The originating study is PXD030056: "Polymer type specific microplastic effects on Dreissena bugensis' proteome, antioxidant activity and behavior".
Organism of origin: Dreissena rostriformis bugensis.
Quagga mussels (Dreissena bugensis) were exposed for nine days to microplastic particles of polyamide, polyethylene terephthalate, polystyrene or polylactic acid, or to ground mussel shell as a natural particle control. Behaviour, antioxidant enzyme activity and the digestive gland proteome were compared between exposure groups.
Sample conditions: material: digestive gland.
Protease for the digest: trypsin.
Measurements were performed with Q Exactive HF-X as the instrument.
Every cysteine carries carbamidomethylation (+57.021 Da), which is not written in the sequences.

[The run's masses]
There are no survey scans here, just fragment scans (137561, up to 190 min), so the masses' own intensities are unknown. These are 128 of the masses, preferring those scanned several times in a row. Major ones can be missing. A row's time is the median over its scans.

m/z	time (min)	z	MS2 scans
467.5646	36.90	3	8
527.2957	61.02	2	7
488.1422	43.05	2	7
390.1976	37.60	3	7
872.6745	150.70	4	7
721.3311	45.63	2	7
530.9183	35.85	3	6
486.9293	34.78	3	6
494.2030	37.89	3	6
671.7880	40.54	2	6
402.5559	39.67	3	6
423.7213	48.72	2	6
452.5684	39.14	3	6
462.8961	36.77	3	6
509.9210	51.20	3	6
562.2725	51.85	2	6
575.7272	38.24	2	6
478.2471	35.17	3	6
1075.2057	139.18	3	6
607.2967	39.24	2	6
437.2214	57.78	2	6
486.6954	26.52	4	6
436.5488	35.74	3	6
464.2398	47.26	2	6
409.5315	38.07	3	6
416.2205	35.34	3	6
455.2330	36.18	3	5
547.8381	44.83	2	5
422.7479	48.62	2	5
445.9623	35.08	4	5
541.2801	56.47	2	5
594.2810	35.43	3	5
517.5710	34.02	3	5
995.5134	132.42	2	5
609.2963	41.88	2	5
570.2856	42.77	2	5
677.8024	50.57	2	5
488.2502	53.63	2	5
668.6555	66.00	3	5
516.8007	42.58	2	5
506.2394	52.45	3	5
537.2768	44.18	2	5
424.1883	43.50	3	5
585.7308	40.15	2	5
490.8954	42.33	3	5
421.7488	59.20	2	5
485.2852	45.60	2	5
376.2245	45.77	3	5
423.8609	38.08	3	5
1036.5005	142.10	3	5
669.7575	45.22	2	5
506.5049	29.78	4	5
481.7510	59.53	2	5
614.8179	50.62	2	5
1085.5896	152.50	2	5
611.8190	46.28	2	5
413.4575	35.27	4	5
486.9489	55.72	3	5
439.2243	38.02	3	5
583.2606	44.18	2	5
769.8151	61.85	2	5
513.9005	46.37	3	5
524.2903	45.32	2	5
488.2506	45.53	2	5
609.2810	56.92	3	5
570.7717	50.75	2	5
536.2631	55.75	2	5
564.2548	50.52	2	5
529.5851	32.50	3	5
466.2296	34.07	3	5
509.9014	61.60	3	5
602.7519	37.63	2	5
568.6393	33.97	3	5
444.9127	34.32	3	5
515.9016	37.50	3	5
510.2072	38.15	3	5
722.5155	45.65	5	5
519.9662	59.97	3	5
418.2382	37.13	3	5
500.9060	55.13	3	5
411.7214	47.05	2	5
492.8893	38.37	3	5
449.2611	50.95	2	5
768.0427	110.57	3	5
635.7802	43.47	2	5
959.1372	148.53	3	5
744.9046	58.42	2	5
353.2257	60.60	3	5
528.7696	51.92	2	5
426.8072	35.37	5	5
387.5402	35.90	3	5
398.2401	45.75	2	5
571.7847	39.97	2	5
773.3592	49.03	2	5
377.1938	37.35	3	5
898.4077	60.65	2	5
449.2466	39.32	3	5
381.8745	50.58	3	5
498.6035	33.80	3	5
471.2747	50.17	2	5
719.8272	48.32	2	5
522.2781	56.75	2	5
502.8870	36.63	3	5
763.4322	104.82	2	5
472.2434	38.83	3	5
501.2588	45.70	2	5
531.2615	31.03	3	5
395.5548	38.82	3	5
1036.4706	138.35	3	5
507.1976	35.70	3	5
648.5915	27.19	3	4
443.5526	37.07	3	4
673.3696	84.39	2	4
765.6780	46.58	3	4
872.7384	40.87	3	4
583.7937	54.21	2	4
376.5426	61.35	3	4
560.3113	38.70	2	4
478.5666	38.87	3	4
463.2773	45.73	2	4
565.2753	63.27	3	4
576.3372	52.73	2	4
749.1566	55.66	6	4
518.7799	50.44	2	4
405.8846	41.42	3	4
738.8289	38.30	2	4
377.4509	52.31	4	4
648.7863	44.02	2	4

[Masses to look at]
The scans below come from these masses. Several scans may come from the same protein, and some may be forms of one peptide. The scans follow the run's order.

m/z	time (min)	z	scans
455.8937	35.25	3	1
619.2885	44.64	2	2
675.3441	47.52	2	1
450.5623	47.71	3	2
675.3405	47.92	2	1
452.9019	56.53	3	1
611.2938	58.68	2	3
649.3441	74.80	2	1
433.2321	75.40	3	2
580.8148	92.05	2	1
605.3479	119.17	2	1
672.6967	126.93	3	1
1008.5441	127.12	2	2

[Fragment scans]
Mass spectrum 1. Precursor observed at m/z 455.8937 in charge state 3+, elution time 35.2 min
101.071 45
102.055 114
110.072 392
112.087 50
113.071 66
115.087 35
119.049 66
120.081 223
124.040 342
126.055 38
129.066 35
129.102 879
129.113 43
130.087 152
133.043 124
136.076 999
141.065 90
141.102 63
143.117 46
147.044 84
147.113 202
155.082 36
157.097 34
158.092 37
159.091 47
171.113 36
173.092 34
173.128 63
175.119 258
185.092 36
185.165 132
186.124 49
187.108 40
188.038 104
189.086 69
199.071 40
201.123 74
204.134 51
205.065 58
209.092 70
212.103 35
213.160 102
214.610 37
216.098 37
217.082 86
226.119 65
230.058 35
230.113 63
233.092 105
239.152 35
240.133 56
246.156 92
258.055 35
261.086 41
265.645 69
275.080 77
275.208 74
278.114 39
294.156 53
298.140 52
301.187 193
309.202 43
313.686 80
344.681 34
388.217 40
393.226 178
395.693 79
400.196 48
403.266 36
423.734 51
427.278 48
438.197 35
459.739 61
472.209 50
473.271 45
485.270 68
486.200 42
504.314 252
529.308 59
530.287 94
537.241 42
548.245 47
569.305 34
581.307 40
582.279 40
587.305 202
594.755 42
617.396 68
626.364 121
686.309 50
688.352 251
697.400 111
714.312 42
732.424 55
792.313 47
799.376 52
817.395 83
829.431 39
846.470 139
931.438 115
Peptide: GM[Oxidation]DTVNDITQKK
Conf.: 90%
From: Uncharacterized protein (DPMN_035209, A0A9D4RKT3, Dreissena polymorpha)
Peak identities:
y1-H2O	129.102
y4	504.314
y1	147.113
y1-NH3	130.087
y7	846.470
b2-CH4SO	141.065
y2	275.208
y5	617.396
b2	205.065
y6	732.424
y7++	423.734
imm Q	101.071
y8++	473.271
y5++	309.202
y10++	581.307
y7-NH3	829.431
y3	403.266

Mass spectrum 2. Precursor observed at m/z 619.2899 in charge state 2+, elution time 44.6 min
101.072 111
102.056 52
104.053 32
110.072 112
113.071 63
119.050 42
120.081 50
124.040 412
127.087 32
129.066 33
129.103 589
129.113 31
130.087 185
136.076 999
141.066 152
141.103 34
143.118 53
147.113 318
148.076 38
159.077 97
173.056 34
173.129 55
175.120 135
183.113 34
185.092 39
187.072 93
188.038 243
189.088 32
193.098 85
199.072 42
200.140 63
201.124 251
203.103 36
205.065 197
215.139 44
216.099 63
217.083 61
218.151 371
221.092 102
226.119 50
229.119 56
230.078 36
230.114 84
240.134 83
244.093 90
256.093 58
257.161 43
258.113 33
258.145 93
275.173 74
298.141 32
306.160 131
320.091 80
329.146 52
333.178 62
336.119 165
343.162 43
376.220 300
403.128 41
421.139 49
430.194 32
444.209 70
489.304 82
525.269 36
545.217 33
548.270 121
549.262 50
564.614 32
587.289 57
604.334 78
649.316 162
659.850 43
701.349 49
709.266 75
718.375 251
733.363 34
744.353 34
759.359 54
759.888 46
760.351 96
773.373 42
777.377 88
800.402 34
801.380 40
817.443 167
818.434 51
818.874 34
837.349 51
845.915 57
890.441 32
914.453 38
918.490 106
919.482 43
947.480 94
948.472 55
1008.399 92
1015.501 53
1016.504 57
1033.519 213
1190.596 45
Compared with scan 1, the neutral mass is about 128.09 Da lighter. Shared peaks include that scan's b2 and y1. Moved by the same mass: that scan's y3 to 275.173 (y2 here), y4 to 376.220 (y3 here), y5 to 489.304 (y4 here), y6 to 604.334 (y5 here), y7 to 718.375 (y6 here).
Peptide: GM[Oxidation]DTVNDITQK
Conf.: 99%
From: Uncharacterized protein (DPMN_035209, A0A9D4RKT3, Dreissena polymorpha)
Peak identities:
y1-H2O	129.103
y1	147.113
y3	376.220
y6	718.375
y9	1033.519
b2	205.065
y1-NH3	130.087
y7	817.443
b2-CH4SO	141.066
imm Q	101.072
y8	918.490
y2-NH3	258.145
y4	489.304
b3	320.091
y5	604.334
y2	275.173
internal NDIT	444.209
b3-CH4SO	256.093
precursor-CH4SO++	587.289
y9-H2O isotope	1016.504
y9-H2O	1015.501
internal VND	329.146
b4	421.139
y6-NH3	701.349
internal NDI	343.162
y2-H2O	257.161
b4-H2O	403.128
internal DTVN	430.194
imm M	104.053

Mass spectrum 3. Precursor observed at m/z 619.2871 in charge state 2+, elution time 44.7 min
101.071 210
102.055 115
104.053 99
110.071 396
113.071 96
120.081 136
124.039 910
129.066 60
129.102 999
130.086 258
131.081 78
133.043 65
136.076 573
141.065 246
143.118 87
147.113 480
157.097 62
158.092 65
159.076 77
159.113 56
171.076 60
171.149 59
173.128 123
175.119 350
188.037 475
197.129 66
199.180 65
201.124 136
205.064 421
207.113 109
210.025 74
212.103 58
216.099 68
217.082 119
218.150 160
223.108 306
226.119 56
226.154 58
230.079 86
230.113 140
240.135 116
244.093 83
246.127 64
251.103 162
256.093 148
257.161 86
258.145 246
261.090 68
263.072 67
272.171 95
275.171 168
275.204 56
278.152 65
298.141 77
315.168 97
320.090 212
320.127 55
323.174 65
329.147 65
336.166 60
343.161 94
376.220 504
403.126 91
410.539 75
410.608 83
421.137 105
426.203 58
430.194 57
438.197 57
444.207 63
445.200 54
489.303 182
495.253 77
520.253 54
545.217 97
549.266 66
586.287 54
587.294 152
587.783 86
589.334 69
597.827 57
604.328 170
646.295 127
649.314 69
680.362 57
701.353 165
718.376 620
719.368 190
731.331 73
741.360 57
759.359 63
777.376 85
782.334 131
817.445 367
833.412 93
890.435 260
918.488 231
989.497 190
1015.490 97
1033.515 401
Same precursor as scan 2 and at about the same time. Recurring here: that scan's y2, y3, y4, y5, y6, y7, y8 and y9.
Peptide: GM[Oxidation]DTVNDITQK
Conf.: 99%
From: Uncharacterized protein (DPMN_035209, A0A9D4RKT3, Dreissena polymorpha)
Peak identities:
y1-H2O	129.102
y6	718.376
y3	376.220
y1	147.113
b2	205.064
y9	1033.515
y7	817.445
y1-NH3	130.086
y2-NH3	258.145
b2-CH4SO	141.065
y8	918.488
b3	320.090
imm Q	101.071
y4	489.303
y5	604.328
y2	275.171
y6-NH3	701.353
precursor-CH4SO++	587.294
b3-CH4SO	256.093
b4	421.137
imm M	104.053
internal TVN	315.168
internal NDI	343.161
b4-H2O	403.126
y2-H2O	257.161
internal VND	329.147
internal NDIT	444.207
internal DTVN	430.194

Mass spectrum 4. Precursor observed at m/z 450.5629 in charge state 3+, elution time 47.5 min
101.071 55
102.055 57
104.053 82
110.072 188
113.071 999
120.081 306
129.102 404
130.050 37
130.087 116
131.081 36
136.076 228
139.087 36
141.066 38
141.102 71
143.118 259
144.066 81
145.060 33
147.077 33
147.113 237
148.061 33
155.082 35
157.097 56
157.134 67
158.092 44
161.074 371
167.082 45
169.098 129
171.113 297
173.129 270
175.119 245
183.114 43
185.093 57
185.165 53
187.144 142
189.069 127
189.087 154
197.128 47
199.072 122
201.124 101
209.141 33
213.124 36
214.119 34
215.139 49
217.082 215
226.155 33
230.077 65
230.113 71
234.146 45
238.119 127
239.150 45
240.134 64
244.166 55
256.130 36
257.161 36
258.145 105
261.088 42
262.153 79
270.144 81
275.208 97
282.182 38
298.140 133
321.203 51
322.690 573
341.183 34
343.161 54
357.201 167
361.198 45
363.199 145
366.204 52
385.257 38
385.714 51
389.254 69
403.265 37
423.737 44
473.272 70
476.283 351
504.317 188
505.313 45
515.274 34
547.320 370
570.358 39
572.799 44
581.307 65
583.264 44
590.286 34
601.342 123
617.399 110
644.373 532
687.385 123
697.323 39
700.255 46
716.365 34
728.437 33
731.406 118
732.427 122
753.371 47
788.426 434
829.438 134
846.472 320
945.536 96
Against scan 1, the neutral mass is about 15.99 Da lighter. Recurring here: that scan's y3, y4, y5, y6, y7, y7++, y8++ and y10++. Shifted by that mass: that scan's b2 to 189.069.
Peptide: GMDTVNDITQKK
Conf.: 99%
From: Uncharacterized protein (DPMN_035209, A0A9D4RKT3, Dreissena polymorpha)
Peak identities:
y1-H2O	129.102
a2	161.074
y7	846.472
y1	147.113
y4	504.317
y7-NH3	829.438
b2	189.069
y6	732.427
y1-NH3	130.087
y5	617.399
y2	275.208
y8	945.536
imm M	104.053
y8++	473.272
y10++	581.307
imm Q	101.071
y7++	423.737
y10-NH3++	572.799
y3-H2O	385.257
y3	403.265

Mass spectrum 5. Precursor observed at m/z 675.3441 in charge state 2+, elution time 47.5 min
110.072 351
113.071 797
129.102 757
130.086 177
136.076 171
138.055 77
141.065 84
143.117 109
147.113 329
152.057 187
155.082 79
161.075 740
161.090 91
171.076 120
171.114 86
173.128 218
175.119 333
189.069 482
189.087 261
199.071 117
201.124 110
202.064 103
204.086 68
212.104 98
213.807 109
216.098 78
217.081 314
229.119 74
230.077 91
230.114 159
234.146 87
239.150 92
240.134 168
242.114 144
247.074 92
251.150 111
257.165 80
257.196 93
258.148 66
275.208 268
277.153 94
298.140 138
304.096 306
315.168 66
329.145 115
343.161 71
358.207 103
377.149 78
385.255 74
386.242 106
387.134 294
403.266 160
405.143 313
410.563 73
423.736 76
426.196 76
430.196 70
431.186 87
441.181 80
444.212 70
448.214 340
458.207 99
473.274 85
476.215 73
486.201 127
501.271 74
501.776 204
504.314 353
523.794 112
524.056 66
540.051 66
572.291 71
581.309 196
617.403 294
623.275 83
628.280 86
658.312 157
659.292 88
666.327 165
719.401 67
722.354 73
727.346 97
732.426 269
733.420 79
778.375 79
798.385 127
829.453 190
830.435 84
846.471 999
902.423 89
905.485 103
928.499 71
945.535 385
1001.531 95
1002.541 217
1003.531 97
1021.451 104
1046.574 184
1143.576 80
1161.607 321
Same neutral mass as scan 4, at another charge and at about the same time. Shared peaks include that scan's y4, y5, y6, y7, y7++, y8, y8++ and y10++.
Peptide: GMDTVNDITQKK
Conf.: 90%
From: Uncharacterized protein (DPMN_035209, A0A9D4RKT3, Dreissena polymorpha)
Peak identities:
y7	846.471
y1-H2O	129.102
a2	161.075
b2	189.069
y8	945.535
y4	504.314
y1	147.113
y10	1161.607
internal DT	217.081
b4	405.143
b3	304.096
b4-H2O	387.134
y5	617.403
y6	732.426
y2	275.208
internal DT-CO	189.087
internal TV-CO	173.128
y10++	581.309
y9	1046.574
y1-NH3	130.086
precursor-H2O++	666.327
y3	403.266
internal TQ	230.114
b5-H2O	486.201
internal DT-H2O	199.071
internal VND	329.145
y9++	523.794
internal TV	201.124
y3-NH3	386.242
y6-NH3++	358.207
internal TQ-H2O	212.104
y2-H2O	257.196
internal MD	247.074
internal ND	230.077
y8++	473.274
a4	377.149
y7++	423.736
internal DI	229.119
y3-H2O	385.255
internal NDI	343.161
y8-NH3	928.499
internal DTVN	430.196
internal NDIT	444.212
internal TVN	315.168

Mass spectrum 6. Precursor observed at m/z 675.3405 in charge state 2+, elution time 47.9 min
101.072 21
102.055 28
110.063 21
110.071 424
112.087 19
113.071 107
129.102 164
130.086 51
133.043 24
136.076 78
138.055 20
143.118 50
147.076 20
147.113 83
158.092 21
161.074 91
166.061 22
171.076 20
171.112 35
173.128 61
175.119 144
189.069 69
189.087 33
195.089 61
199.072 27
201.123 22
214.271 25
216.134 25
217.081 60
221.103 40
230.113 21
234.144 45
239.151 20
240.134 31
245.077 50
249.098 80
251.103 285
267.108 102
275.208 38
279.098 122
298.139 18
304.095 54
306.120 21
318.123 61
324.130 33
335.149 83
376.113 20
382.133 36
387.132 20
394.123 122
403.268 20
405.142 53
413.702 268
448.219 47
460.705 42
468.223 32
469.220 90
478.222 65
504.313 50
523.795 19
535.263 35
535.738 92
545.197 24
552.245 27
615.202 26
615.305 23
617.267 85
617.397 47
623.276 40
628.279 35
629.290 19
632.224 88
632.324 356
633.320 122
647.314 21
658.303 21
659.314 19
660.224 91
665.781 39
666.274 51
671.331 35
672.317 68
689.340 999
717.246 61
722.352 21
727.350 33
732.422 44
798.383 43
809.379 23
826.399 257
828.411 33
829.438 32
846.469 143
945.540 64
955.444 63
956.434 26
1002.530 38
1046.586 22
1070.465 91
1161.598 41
The same neutral mass as scan 4, in a different charge state and at about the same time. Recurring here: scan 4's y1, y2, y3, y4, y5, y6, y7 and y8.
Peptide: GMDTVNDITQKK
Conf.: 90%
From: Uncharacterized protein (DPMN_035209, A0A9D4RKT3, Dreissena polymorpha)
Peak identities:
y1-H2O	129.102
y7	846.469
a2	161.074
y1	147.113
b2	189.069
y8	945.540
b3	304.095
b4	405.142
y1-NH3	130.086
y4	504.313
y5	617.397
y6	732.422
y10	1161.598
y2	275.208
y7-NH3	829.438
y9	1046.586
imm Q	101.072
y3	403.268
b4-H2O	387.132
y9++	523.795

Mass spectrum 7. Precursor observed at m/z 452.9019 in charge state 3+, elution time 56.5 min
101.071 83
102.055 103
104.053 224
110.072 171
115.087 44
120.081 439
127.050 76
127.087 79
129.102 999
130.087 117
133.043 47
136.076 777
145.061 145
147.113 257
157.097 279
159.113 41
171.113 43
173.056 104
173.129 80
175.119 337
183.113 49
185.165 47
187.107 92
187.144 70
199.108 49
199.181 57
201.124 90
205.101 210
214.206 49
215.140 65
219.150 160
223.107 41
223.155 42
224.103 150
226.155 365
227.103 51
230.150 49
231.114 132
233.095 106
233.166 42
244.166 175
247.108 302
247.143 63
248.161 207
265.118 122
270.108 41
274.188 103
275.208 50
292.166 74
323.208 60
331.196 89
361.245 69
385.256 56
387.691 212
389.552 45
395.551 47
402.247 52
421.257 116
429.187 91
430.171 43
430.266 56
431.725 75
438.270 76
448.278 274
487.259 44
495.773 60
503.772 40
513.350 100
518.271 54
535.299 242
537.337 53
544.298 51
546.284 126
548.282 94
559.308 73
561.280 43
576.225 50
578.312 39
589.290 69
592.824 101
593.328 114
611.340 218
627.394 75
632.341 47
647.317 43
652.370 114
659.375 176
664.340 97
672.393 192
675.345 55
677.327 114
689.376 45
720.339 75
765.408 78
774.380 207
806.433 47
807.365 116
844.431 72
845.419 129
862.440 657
Peptide: DGPPKPTENFVR
Conf.: 99%
From: Uncharacterized protein (DPMN_035209, A0A9D4RKT3, Dreissena polymorpha)
Peak identities:
y7	862.440
imm F	120.081
y1	175.119
y4	535.299
a2	145.061
y7-NH3	845.419
y3	421.257
y10++ isotope	593.328
b2	173.056
imm E	102.055
y2	274.188
y10++	592.824
y5	664.340
y7++	431.725
y7-H2O	844.431
y8++	495.773
internal PPK	323.208
b7-H2O	675.345
y4-NH3	518.271
y9++	544.298
y10+++	395.551
y8-NH3++	487.259
y5-NH3	647.317
b3	270.108

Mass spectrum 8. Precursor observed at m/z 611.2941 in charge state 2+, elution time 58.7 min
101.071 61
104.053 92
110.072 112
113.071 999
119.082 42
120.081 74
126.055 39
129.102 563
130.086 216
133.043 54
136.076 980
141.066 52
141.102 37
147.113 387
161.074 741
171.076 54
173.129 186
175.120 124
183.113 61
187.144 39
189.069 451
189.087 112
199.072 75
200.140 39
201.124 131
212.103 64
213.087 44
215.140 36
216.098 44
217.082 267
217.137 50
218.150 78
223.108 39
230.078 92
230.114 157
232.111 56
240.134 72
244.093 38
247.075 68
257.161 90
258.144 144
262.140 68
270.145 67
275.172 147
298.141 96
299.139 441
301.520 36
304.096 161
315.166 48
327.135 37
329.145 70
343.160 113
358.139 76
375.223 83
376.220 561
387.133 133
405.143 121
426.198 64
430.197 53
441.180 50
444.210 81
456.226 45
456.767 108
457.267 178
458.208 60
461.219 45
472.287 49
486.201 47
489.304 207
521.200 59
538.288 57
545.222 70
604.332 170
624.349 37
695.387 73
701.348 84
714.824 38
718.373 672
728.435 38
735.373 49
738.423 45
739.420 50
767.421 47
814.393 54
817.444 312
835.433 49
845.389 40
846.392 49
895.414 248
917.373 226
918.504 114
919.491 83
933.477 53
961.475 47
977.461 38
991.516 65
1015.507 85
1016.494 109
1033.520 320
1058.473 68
Against scan 3, this peptide measures about 15.99 Da lighter. Shared peaks include scan 3's y1, y2, y3, y4, y5, y6, y7 and y9. Shifted by that mass: scan 3's b3 to 304.096, b4 to 405.143.
Peptide: GMDTVNDITQK
Conf.: 99%
From: Uncharacterized protein (DPMN_035209, A0A9D4RKT3, Dreissena polymorpha)
Peak identities:
a2	161.074
y6	718.373
y1-H2O	129.102
y3	376.220
b2	189.069
y1	147.113
y9	1033.520
y7	817.444
y1-NH3	130.086
y4	489.304
y5	604.332
b3	304.096
y2	275.172
y2-NH3	258.144
b4-H2O	387.133
b4	405.143
internal NDI	343.160
y9-NH3	1016.494
imm M	104.053
y2-H2O	257.161
y9-H2O	1015.507
y6-NH3	701.348
internal NDIT	444.210
internal VND	329.145
imm Q	101.071
internal DTVN	430.197
internal TVN	315.166
b5-H2O	486.201

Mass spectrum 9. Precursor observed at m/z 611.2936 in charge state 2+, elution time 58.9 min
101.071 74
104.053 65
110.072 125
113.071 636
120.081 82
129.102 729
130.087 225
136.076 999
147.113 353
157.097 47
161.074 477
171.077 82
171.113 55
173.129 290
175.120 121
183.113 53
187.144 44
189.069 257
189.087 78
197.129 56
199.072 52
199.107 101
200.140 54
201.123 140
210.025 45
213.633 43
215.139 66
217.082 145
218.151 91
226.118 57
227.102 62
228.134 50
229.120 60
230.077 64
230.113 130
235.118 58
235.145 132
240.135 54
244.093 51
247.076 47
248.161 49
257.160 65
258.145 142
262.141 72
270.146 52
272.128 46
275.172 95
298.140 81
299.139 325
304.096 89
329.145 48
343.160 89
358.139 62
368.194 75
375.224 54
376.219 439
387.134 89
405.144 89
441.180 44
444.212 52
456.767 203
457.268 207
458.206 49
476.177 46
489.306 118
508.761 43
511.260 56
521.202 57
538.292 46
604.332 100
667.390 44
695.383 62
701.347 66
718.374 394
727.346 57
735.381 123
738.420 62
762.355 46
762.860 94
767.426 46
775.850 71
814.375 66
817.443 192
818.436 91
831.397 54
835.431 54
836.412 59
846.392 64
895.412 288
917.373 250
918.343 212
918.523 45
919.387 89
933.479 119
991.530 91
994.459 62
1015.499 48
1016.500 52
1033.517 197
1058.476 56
Same precursor as scan 8 and at about the same time. Shared peaks include scan 8's y1, y2, y3, y4, y5, y6, y7 and y9.
Peptide: GMDTVNDITQK
Conf.: 99%
From: Uncharacterized protein (DPMN_035209, A0A9D4RKT3, Dreissena polymorpha)
Peak identities:
y1-H2O	129.102
a2	161.074
y3	376.219
y6	718.374
y1	147.113
b2	189.069
y1-NH3	130.087
y9	1033.517
y7	817.443
y2-NH3	258.145
y4	489.306
y5	604.332
y2	275.172
internal NDI	343.160
b3	304.096
b4-H2O	387.134
b4	405.144
imm Q	101.071
y6-NH3	701.347
imm M	104.053
y2-H2O	257.160
internal NDIT	444.212
y9-NH3	1016.500
internal VND	329.145
y9-H2O	1015.499

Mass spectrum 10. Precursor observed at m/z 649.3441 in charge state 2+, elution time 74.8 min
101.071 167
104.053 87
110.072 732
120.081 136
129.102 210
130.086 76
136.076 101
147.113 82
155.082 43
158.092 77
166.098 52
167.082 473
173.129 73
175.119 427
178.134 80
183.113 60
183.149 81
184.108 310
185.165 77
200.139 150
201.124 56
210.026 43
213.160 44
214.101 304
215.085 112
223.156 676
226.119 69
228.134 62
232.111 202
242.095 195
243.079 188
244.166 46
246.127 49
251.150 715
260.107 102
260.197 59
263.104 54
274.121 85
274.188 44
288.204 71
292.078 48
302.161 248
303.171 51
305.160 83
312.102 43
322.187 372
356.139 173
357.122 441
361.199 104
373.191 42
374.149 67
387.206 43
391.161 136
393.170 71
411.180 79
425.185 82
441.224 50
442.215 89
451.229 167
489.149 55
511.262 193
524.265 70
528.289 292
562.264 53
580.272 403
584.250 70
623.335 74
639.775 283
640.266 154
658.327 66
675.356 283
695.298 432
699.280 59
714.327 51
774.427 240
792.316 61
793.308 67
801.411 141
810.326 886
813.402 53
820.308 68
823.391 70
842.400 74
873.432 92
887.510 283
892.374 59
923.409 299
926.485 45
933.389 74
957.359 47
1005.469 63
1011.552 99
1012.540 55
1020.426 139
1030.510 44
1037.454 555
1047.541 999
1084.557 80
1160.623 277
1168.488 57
Peptide: HLCLVFPQQR
Conf.: 99%
From: Copper acquisition factor BIM1-like domain-containing protein (DPMN_096568, A0A9D4LA36, Dreissena polymorpha)
Peak identities:
y8	1047.541
imm H	110.072
b2	251.150
a2	223.156
y1	175.119
y4	528.289
y5	675.356
y7	887.510
y9	1160.623
y6	774.427
y4-NH3	511.262
imm Q	101.071
imm F	120.081
b3	411.180
y1-NH3	158.092
b5	623.335
b3-H2O	393.170
b4	524.265
y5-NH3	658.327
y8-NH3	1030.510
internal LCL	387.206
internal CLV	373.191

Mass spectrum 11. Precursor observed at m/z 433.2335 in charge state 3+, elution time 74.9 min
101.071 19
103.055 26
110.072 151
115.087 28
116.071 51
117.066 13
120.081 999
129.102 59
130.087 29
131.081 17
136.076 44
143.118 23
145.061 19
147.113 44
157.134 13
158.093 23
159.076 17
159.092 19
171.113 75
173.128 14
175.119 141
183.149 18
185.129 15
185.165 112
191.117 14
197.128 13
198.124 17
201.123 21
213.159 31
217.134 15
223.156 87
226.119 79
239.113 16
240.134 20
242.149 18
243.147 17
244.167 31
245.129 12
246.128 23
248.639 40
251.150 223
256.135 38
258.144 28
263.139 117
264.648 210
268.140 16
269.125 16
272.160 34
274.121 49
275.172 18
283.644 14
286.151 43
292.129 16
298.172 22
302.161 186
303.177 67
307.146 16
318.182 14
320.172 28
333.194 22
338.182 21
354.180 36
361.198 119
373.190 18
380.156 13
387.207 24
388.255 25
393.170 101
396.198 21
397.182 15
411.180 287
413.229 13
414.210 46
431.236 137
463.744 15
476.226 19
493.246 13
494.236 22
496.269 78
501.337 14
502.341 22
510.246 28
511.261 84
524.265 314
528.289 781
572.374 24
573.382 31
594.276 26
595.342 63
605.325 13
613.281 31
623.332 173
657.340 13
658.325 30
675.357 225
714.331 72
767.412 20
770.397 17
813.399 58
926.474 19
The same neutral mass as scan 10, in a different charge state and at about the same time. Shared peaks include scan 10's b2, b3, b4, b5, y1, y4 and y5.
Peptide: HLCLVFPQQR
Conf.: 99%
From: Copper acquisition factor BIM1-like domain-containing protein (DPMN_096568, A0A9D4LA36, Dreissena polymorpha)
Peak identities:
imm F	120.081
y4	528.289
b4	524.265
b3	411.180
y5	675.357
b2	251.150
y4++	264.648
b5	623.332
imm H	110.072
y1	175.119
y3	431.236
internal LV-CO	185.165
b3-H2O	393.170
a2	223.156
y4-NH3	511.261
internal PQ	226.119
a4	496.269
y2	303.177
a5	595.342
internal LC	274.121
y3-NH3	414.210
y2-NH3	286.151
y4-NH3++	256.135
internal PQQ	354.180
internal LV	213.159
y5-NH3	658.325
internal LCL	387.207
y1-NH3	158.093
internal LC-CO	246.128
y5++	338.182
imm Q	101.071
internal CLV	373.190
b6	770.397
internal PQ-CO	198.124
internal FP-CO	217.134
b5-H2O	605.325
internal FP	245.129

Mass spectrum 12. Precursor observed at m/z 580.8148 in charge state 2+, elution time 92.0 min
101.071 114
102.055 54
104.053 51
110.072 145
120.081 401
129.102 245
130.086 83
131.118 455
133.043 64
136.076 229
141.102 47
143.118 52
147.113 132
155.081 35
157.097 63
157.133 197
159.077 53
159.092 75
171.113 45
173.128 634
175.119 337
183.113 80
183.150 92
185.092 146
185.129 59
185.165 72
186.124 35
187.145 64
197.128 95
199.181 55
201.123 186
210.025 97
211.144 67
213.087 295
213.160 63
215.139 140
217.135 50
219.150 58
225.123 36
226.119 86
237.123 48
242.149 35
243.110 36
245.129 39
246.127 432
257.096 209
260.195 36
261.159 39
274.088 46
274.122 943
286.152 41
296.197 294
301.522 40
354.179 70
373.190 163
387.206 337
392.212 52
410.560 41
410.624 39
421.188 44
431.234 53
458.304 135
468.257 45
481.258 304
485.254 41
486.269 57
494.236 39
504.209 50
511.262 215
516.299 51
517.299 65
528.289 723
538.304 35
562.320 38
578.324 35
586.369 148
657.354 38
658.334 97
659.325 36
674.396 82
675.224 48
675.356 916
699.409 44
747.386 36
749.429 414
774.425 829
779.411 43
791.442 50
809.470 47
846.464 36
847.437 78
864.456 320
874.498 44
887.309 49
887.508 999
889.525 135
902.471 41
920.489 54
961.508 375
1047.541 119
Compared with scan 10, the neutral mass is about 137.06 Da lighter. Recurring here: scan 10's y1, y4, y5, y6, y7 and y8. Moved by the same mass: that scan's b3 to 274.122 (b2 here), b4 to 387.206 (b3 here), b5 to 486.269 (b4 here).
Peptide: LCLVFPQQR
Conf.: 99%
From: Copper acquisition factor BIM1-like domain-containing protein (DPMN_096568, A0A9D4LA36, Dreissena polymorpha)
Peak identities:
y7	887.508
b2	274.122
y5	675.356
y6	774.425
y4	528.289
a2	246.127
imm F	120.081
b3	387.206
y1	175.119
y4-NH3	511.262
internal CLV	373.190
y8	1047.541
imm Q	101.071
y5-NH3	658.334
internal PQ	226.119
internal LV-CO	185.165
internal PQQ	354.179
imm C(cam)	133.043
internal LV	213.160
b4	486.269
y3	431.234
internal FP-CO	217.135
y2-NH3	286.152
internal FP	245.129

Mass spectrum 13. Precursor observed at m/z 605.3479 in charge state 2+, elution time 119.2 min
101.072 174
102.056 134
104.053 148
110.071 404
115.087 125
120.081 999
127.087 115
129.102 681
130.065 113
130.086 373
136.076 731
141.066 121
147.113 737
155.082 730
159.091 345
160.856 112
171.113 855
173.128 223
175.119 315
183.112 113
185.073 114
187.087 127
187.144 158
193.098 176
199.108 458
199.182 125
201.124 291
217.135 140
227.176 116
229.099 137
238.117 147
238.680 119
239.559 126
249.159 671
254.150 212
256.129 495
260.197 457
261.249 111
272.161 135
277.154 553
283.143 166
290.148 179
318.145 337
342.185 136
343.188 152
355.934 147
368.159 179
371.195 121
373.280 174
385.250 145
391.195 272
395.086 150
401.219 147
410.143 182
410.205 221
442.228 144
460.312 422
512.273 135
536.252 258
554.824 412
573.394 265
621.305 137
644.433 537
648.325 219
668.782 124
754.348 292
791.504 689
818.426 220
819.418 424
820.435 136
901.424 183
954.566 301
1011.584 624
Peptide: TPGYFAISLIK
Conf.: 99%
From: Copper acquisition factor BIM1-like domain-containing protein (DPMN_096568, A0A9D4LA36, Dreissena polymorpha)
Peak identities:
imm F	120.081
a2	171.113
y1	147.113
imm Y	136.076
internal PG	155.082
y7	791.504
y1-H2O	129.102
y9	1011.584
y6	644.433
b3	256.129
b2	199.108
y2	260.197
y4	460.312
y10++	554.824
y1-NH3	130.086
internal PGY	318.145
y8	954.566
internal IS	201.124
y5	573.394
internal PGYFA	536.252
internal IS-CO	173.128
internal AIS-H2O	254.150
internal GYF	368.159
y3	373.280
b3-H2O	238.117
internal AIS	272.161
internal LI-CO	199.182
internal LI	227.176
internal PG-CO	127.087
internal IS-H2O	183.112

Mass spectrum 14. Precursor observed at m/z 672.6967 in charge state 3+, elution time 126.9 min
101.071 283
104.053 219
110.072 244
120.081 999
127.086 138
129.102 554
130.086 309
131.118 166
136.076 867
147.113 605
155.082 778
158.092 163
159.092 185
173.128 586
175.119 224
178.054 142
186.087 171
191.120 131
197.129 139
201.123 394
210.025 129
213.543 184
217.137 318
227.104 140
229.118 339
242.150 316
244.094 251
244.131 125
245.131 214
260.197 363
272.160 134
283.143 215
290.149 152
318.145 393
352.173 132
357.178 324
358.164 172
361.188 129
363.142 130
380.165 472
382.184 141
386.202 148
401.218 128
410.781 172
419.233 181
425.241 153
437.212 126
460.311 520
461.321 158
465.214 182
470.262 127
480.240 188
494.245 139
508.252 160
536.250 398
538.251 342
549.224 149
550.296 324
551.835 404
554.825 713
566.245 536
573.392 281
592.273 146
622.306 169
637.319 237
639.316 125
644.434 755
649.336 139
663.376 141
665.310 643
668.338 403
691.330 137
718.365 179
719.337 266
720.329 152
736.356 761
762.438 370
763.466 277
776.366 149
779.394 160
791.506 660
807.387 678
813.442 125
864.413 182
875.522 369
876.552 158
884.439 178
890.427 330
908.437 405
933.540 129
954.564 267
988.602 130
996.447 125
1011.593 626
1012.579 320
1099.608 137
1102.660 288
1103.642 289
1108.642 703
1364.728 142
Against scan 13, this peptide measures about 806.39 Da heavier. Recurring here: scan 13's y2, y4, y5, y6, y7, y8, y9 and y10++.
Peptide: NAGHWVAATPGYFAISLIK
Conf.: 99%
From: Copper acquisition factor BIM1-like domain-containing protein (DPMN_096568, A0A9D4LA36, Dreissena polymorpha)
Peak identities:
imm F	120.081
imm Y	136.076
internal PG	155.082
b7	736.356
y6	644.434
y10++	554.825
y10	1108.642
b8	807.387
y7	791.506
b6	665.310
y9	1011.593
y1	147.113
internal IS-CO	173.128
y1-H2O	129.102
b5	566.245
y4	460.311
b4	380.165
b9	908.437
internal PGYFA	536.250
internal IS	201.123
internal PGY	318.145
y2	260.197
a5	538.251
b9-H2O	890.427
y1-NH3	130.086
y5	573.392
y8	954.564
b7-NH3	719.337
imm H	110.072
a6	637.319
imm W	159.092
internal PGYF	465.214
b2	186.087
a2	158.092
a8	779.394
b5-NH3	549.224
internal PGYFAI	649.336
b10-H2O++	494.245
internal PG-CO	127.086
internal AIS	272.160
a4	352.173
b4-NH3	363.142
internal AAT	244.131
Further peaks fit a co-eluting peptide: IQDLIVLFQQK (2+), giving b2 242.150, b3 357.178, b4 470.262, y4 550.296, y9 1103.642

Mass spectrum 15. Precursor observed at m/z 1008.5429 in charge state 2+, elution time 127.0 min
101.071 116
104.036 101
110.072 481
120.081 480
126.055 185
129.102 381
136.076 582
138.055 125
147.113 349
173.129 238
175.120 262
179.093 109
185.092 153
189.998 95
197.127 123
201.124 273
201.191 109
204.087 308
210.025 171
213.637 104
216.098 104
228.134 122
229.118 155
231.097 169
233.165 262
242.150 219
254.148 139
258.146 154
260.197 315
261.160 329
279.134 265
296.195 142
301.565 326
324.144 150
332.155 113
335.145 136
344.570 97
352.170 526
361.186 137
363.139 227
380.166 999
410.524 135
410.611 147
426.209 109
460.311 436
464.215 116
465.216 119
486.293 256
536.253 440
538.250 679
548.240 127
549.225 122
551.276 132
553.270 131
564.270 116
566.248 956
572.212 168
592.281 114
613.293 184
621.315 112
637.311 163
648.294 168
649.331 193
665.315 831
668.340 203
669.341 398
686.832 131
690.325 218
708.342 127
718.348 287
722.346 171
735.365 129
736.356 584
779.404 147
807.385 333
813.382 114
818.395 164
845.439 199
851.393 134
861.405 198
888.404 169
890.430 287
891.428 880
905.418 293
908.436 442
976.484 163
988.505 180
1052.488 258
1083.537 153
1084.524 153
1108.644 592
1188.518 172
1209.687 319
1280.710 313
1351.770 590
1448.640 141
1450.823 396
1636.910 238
The same neutral mass as scan 14, in a different charge state and at about the same time. The peaks in common include that scan's b6, b7, b8, b9, y1, y2, y4 and y10.
Peptide: NAGHWVAATPGYFAISLIK
Conf.: 99%
From: Copper acquisition factor BIM1-like domain-containing protein (DPMN_096568, A0A9D4LA36, Dreissena polymorpha)
Peak identities:
b4	380.166
b5	566.248
b9-NH3	891.428
b6	665.315
a5	538.250
y10	1108.644
y13	1351.770
b7	736.356
imm Y	136.076
a4	352.170
imm H	110.072
imm F	120.081
b9	908.436
internal PGYFA	536.253
y4	460.311
y14	1450.823
y1-H2O	129.102
y1	147.113
b8	807.385
y11	1209.687
y2	260.197
y12	1280.710
b9-H2O	890.430
b7-H2O	718.348
internal IS	201.124
internal IS-CO	173.129
y15	1636.910
b4-NH3	363.139
internal VAA	242.150
internal PGYFAI	649.331
b12++	613.293
b14++	722.346
b6-NH3	648.294
internal HW	324.144
b13++	686.832
b5-H2O	548.240
b5-NH3	549.225
internal PGYF	465.216
b16-H2O++	813.382

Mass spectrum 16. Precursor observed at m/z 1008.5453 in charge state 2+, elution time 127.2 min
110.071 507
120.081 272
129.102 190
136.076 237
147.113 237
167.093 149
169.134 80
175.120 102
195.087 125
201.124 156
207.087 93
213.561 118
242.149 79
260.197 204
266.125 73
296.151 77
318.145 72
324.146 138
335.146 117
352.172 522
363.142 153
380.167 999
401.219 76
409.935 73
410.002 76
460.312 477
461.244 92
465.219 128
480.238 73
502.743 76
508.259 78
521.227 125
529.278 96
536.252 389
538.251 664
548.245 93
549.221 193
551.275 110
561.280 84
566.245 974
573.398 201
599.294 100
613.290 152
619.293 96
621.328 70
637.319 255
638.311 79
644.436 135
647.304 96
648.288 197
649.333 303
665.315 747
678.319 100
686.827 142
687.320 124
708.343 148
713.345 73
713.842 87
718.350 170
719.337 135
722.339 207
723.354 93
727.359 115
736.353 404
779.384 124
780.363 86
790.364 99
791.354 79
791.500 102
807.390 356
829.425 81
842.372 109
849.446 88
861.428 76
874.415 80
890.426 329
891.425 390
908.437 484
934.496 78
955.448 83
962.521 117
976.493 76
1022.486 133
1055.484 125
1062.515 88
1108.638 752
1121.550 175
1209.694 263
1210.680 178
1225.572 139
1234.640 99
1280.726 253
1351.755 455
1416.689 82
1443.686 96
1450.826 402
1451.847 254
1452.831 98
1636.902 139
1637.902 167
The same precursor as scan 15 and at about the same time. Shared peaks include that scan's y2, y4, y10, y11, y12, y13, y14 and y15.
Peptide: NAGHWVAATPGYFAISLIK
Conf.: 90%
From: Copper acquisition factor BIM1-like domain-containing protein (DPMN_096568, A0A9D4LA36, Dreissena polymorpha)
Peak identities:
b4	380.167
b5	566.245
y10	1108.638
b6	665.315
a5	538.251
a4	352.172
imm H	110.071
b9	908.437
y4	460.312
y13	1351.755
b7	736.353
y14	1450.826
internal PGYFA	536.252
b8	807.390
b9-H2O	890.426
internal PGYFAI	649.333
imm F	120.081
y11	1209.694
a6	637.319
y12	1280.726
imm Y	136.076
y1	147.113
b14++	722.339
y2	260.197
y5	573.398
b6-NH3	648.288
b5-NH3	549.221
y1-H2O	129.102
b7-H2O	718.350
y15 isotope	1637.902
internal IS	201.124
b4-NH3	363.142
b12++	613.290
internal GH-CO	167.093
b13++	686.827
y15	1636.902
b12	1225.572
internal HW	324.146
y6	644.436
internal GH	195.087
y7	791.500
b13-NH3++	678.319
b8-NH3	790.364
b6-H2O	647.304
b14	1443.686
b11	1062.515
b14-H2O++ isotope	713.842
internal VAA	242.149
internal HW-CO	296.151
b14-H2O++	713.345
internal AGH	266.125
internal GHWV	480.238
internal PGY	318.145

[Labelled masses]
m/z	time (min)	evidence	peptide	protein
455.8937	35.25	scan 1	GM[Oxidation]DTVNDITQKK	Uncharacterized protein (A0A9D4RKT3)
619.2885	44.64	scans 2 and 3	GM[Oxidation]DTVNDITQK	Uncharacterized protein (A0A9D4RKT3)
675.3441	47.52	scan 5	GMDTVNDITQKK	Uncharacterized protein (A0A9D4RKT3)
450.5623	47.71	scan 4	GMDTVNDITQKK	Uncharacterized protein (A0A9D4RKT3)
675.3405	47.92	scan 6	GMDTVNDITQKK	Uncharacterized protein (A0A9D4RKT3)
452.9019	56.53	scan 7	DGPPKPTENFVR	Uncharacterized protein (A0A9D4RKT3)
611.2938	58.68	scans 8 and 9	GMDTVNDITQK	Uncharacterized protein (A0A9D4RKT3)
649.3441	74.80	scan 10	HLCLVFPQQR	Copper acquisition factor BIM1-like domain-containing protein (A0A9D4LA36)
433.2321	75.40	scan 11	HLCLVFPQQR	Copper acquisition factor BIM1-like domain-containing protein (A0A9D4LA36)
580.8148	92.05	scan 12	LCLVFPQQR	Copper acquisition factor BIM1-like domain-containing protein (A0A9D4LA36)
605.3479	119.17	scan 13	TPGYFAISLIK	Copper acquisition factor BIM1-like domain-containing protein (A0A9D4LA36)
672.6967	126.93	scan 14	NAGHWVAATPGYFAISLIK	Copper acquisition factor BIM1-like domain-containing protein (A0A9D4LA36)
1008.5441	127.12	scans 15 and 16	NAGHWVAATPGYFAISLIK	Copper acquisition factor BIM1-like domain-containing protein (A0A9D4LA36)

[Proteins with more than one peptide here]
- Scans 1, 2, 3, 4, 5, 6, 7, 8 and 9: 3 peptides of Uncharacterized protein (DPMN_035209, A0A9D4RKT3, Dreissena polymorpha). These scans cover residues 85-96 and 167-178 of its 471 residues.
- Scans 10, 11, 12, 13, 14, 15 and 16: 4 peptides of Copper acquisition factor BIM1-like domain-containing protein (DPMN_096568, A0A9D4LA36, Dreissena polymorpha). These scans cover residues 20-29 and 76-94 of its 171 residues.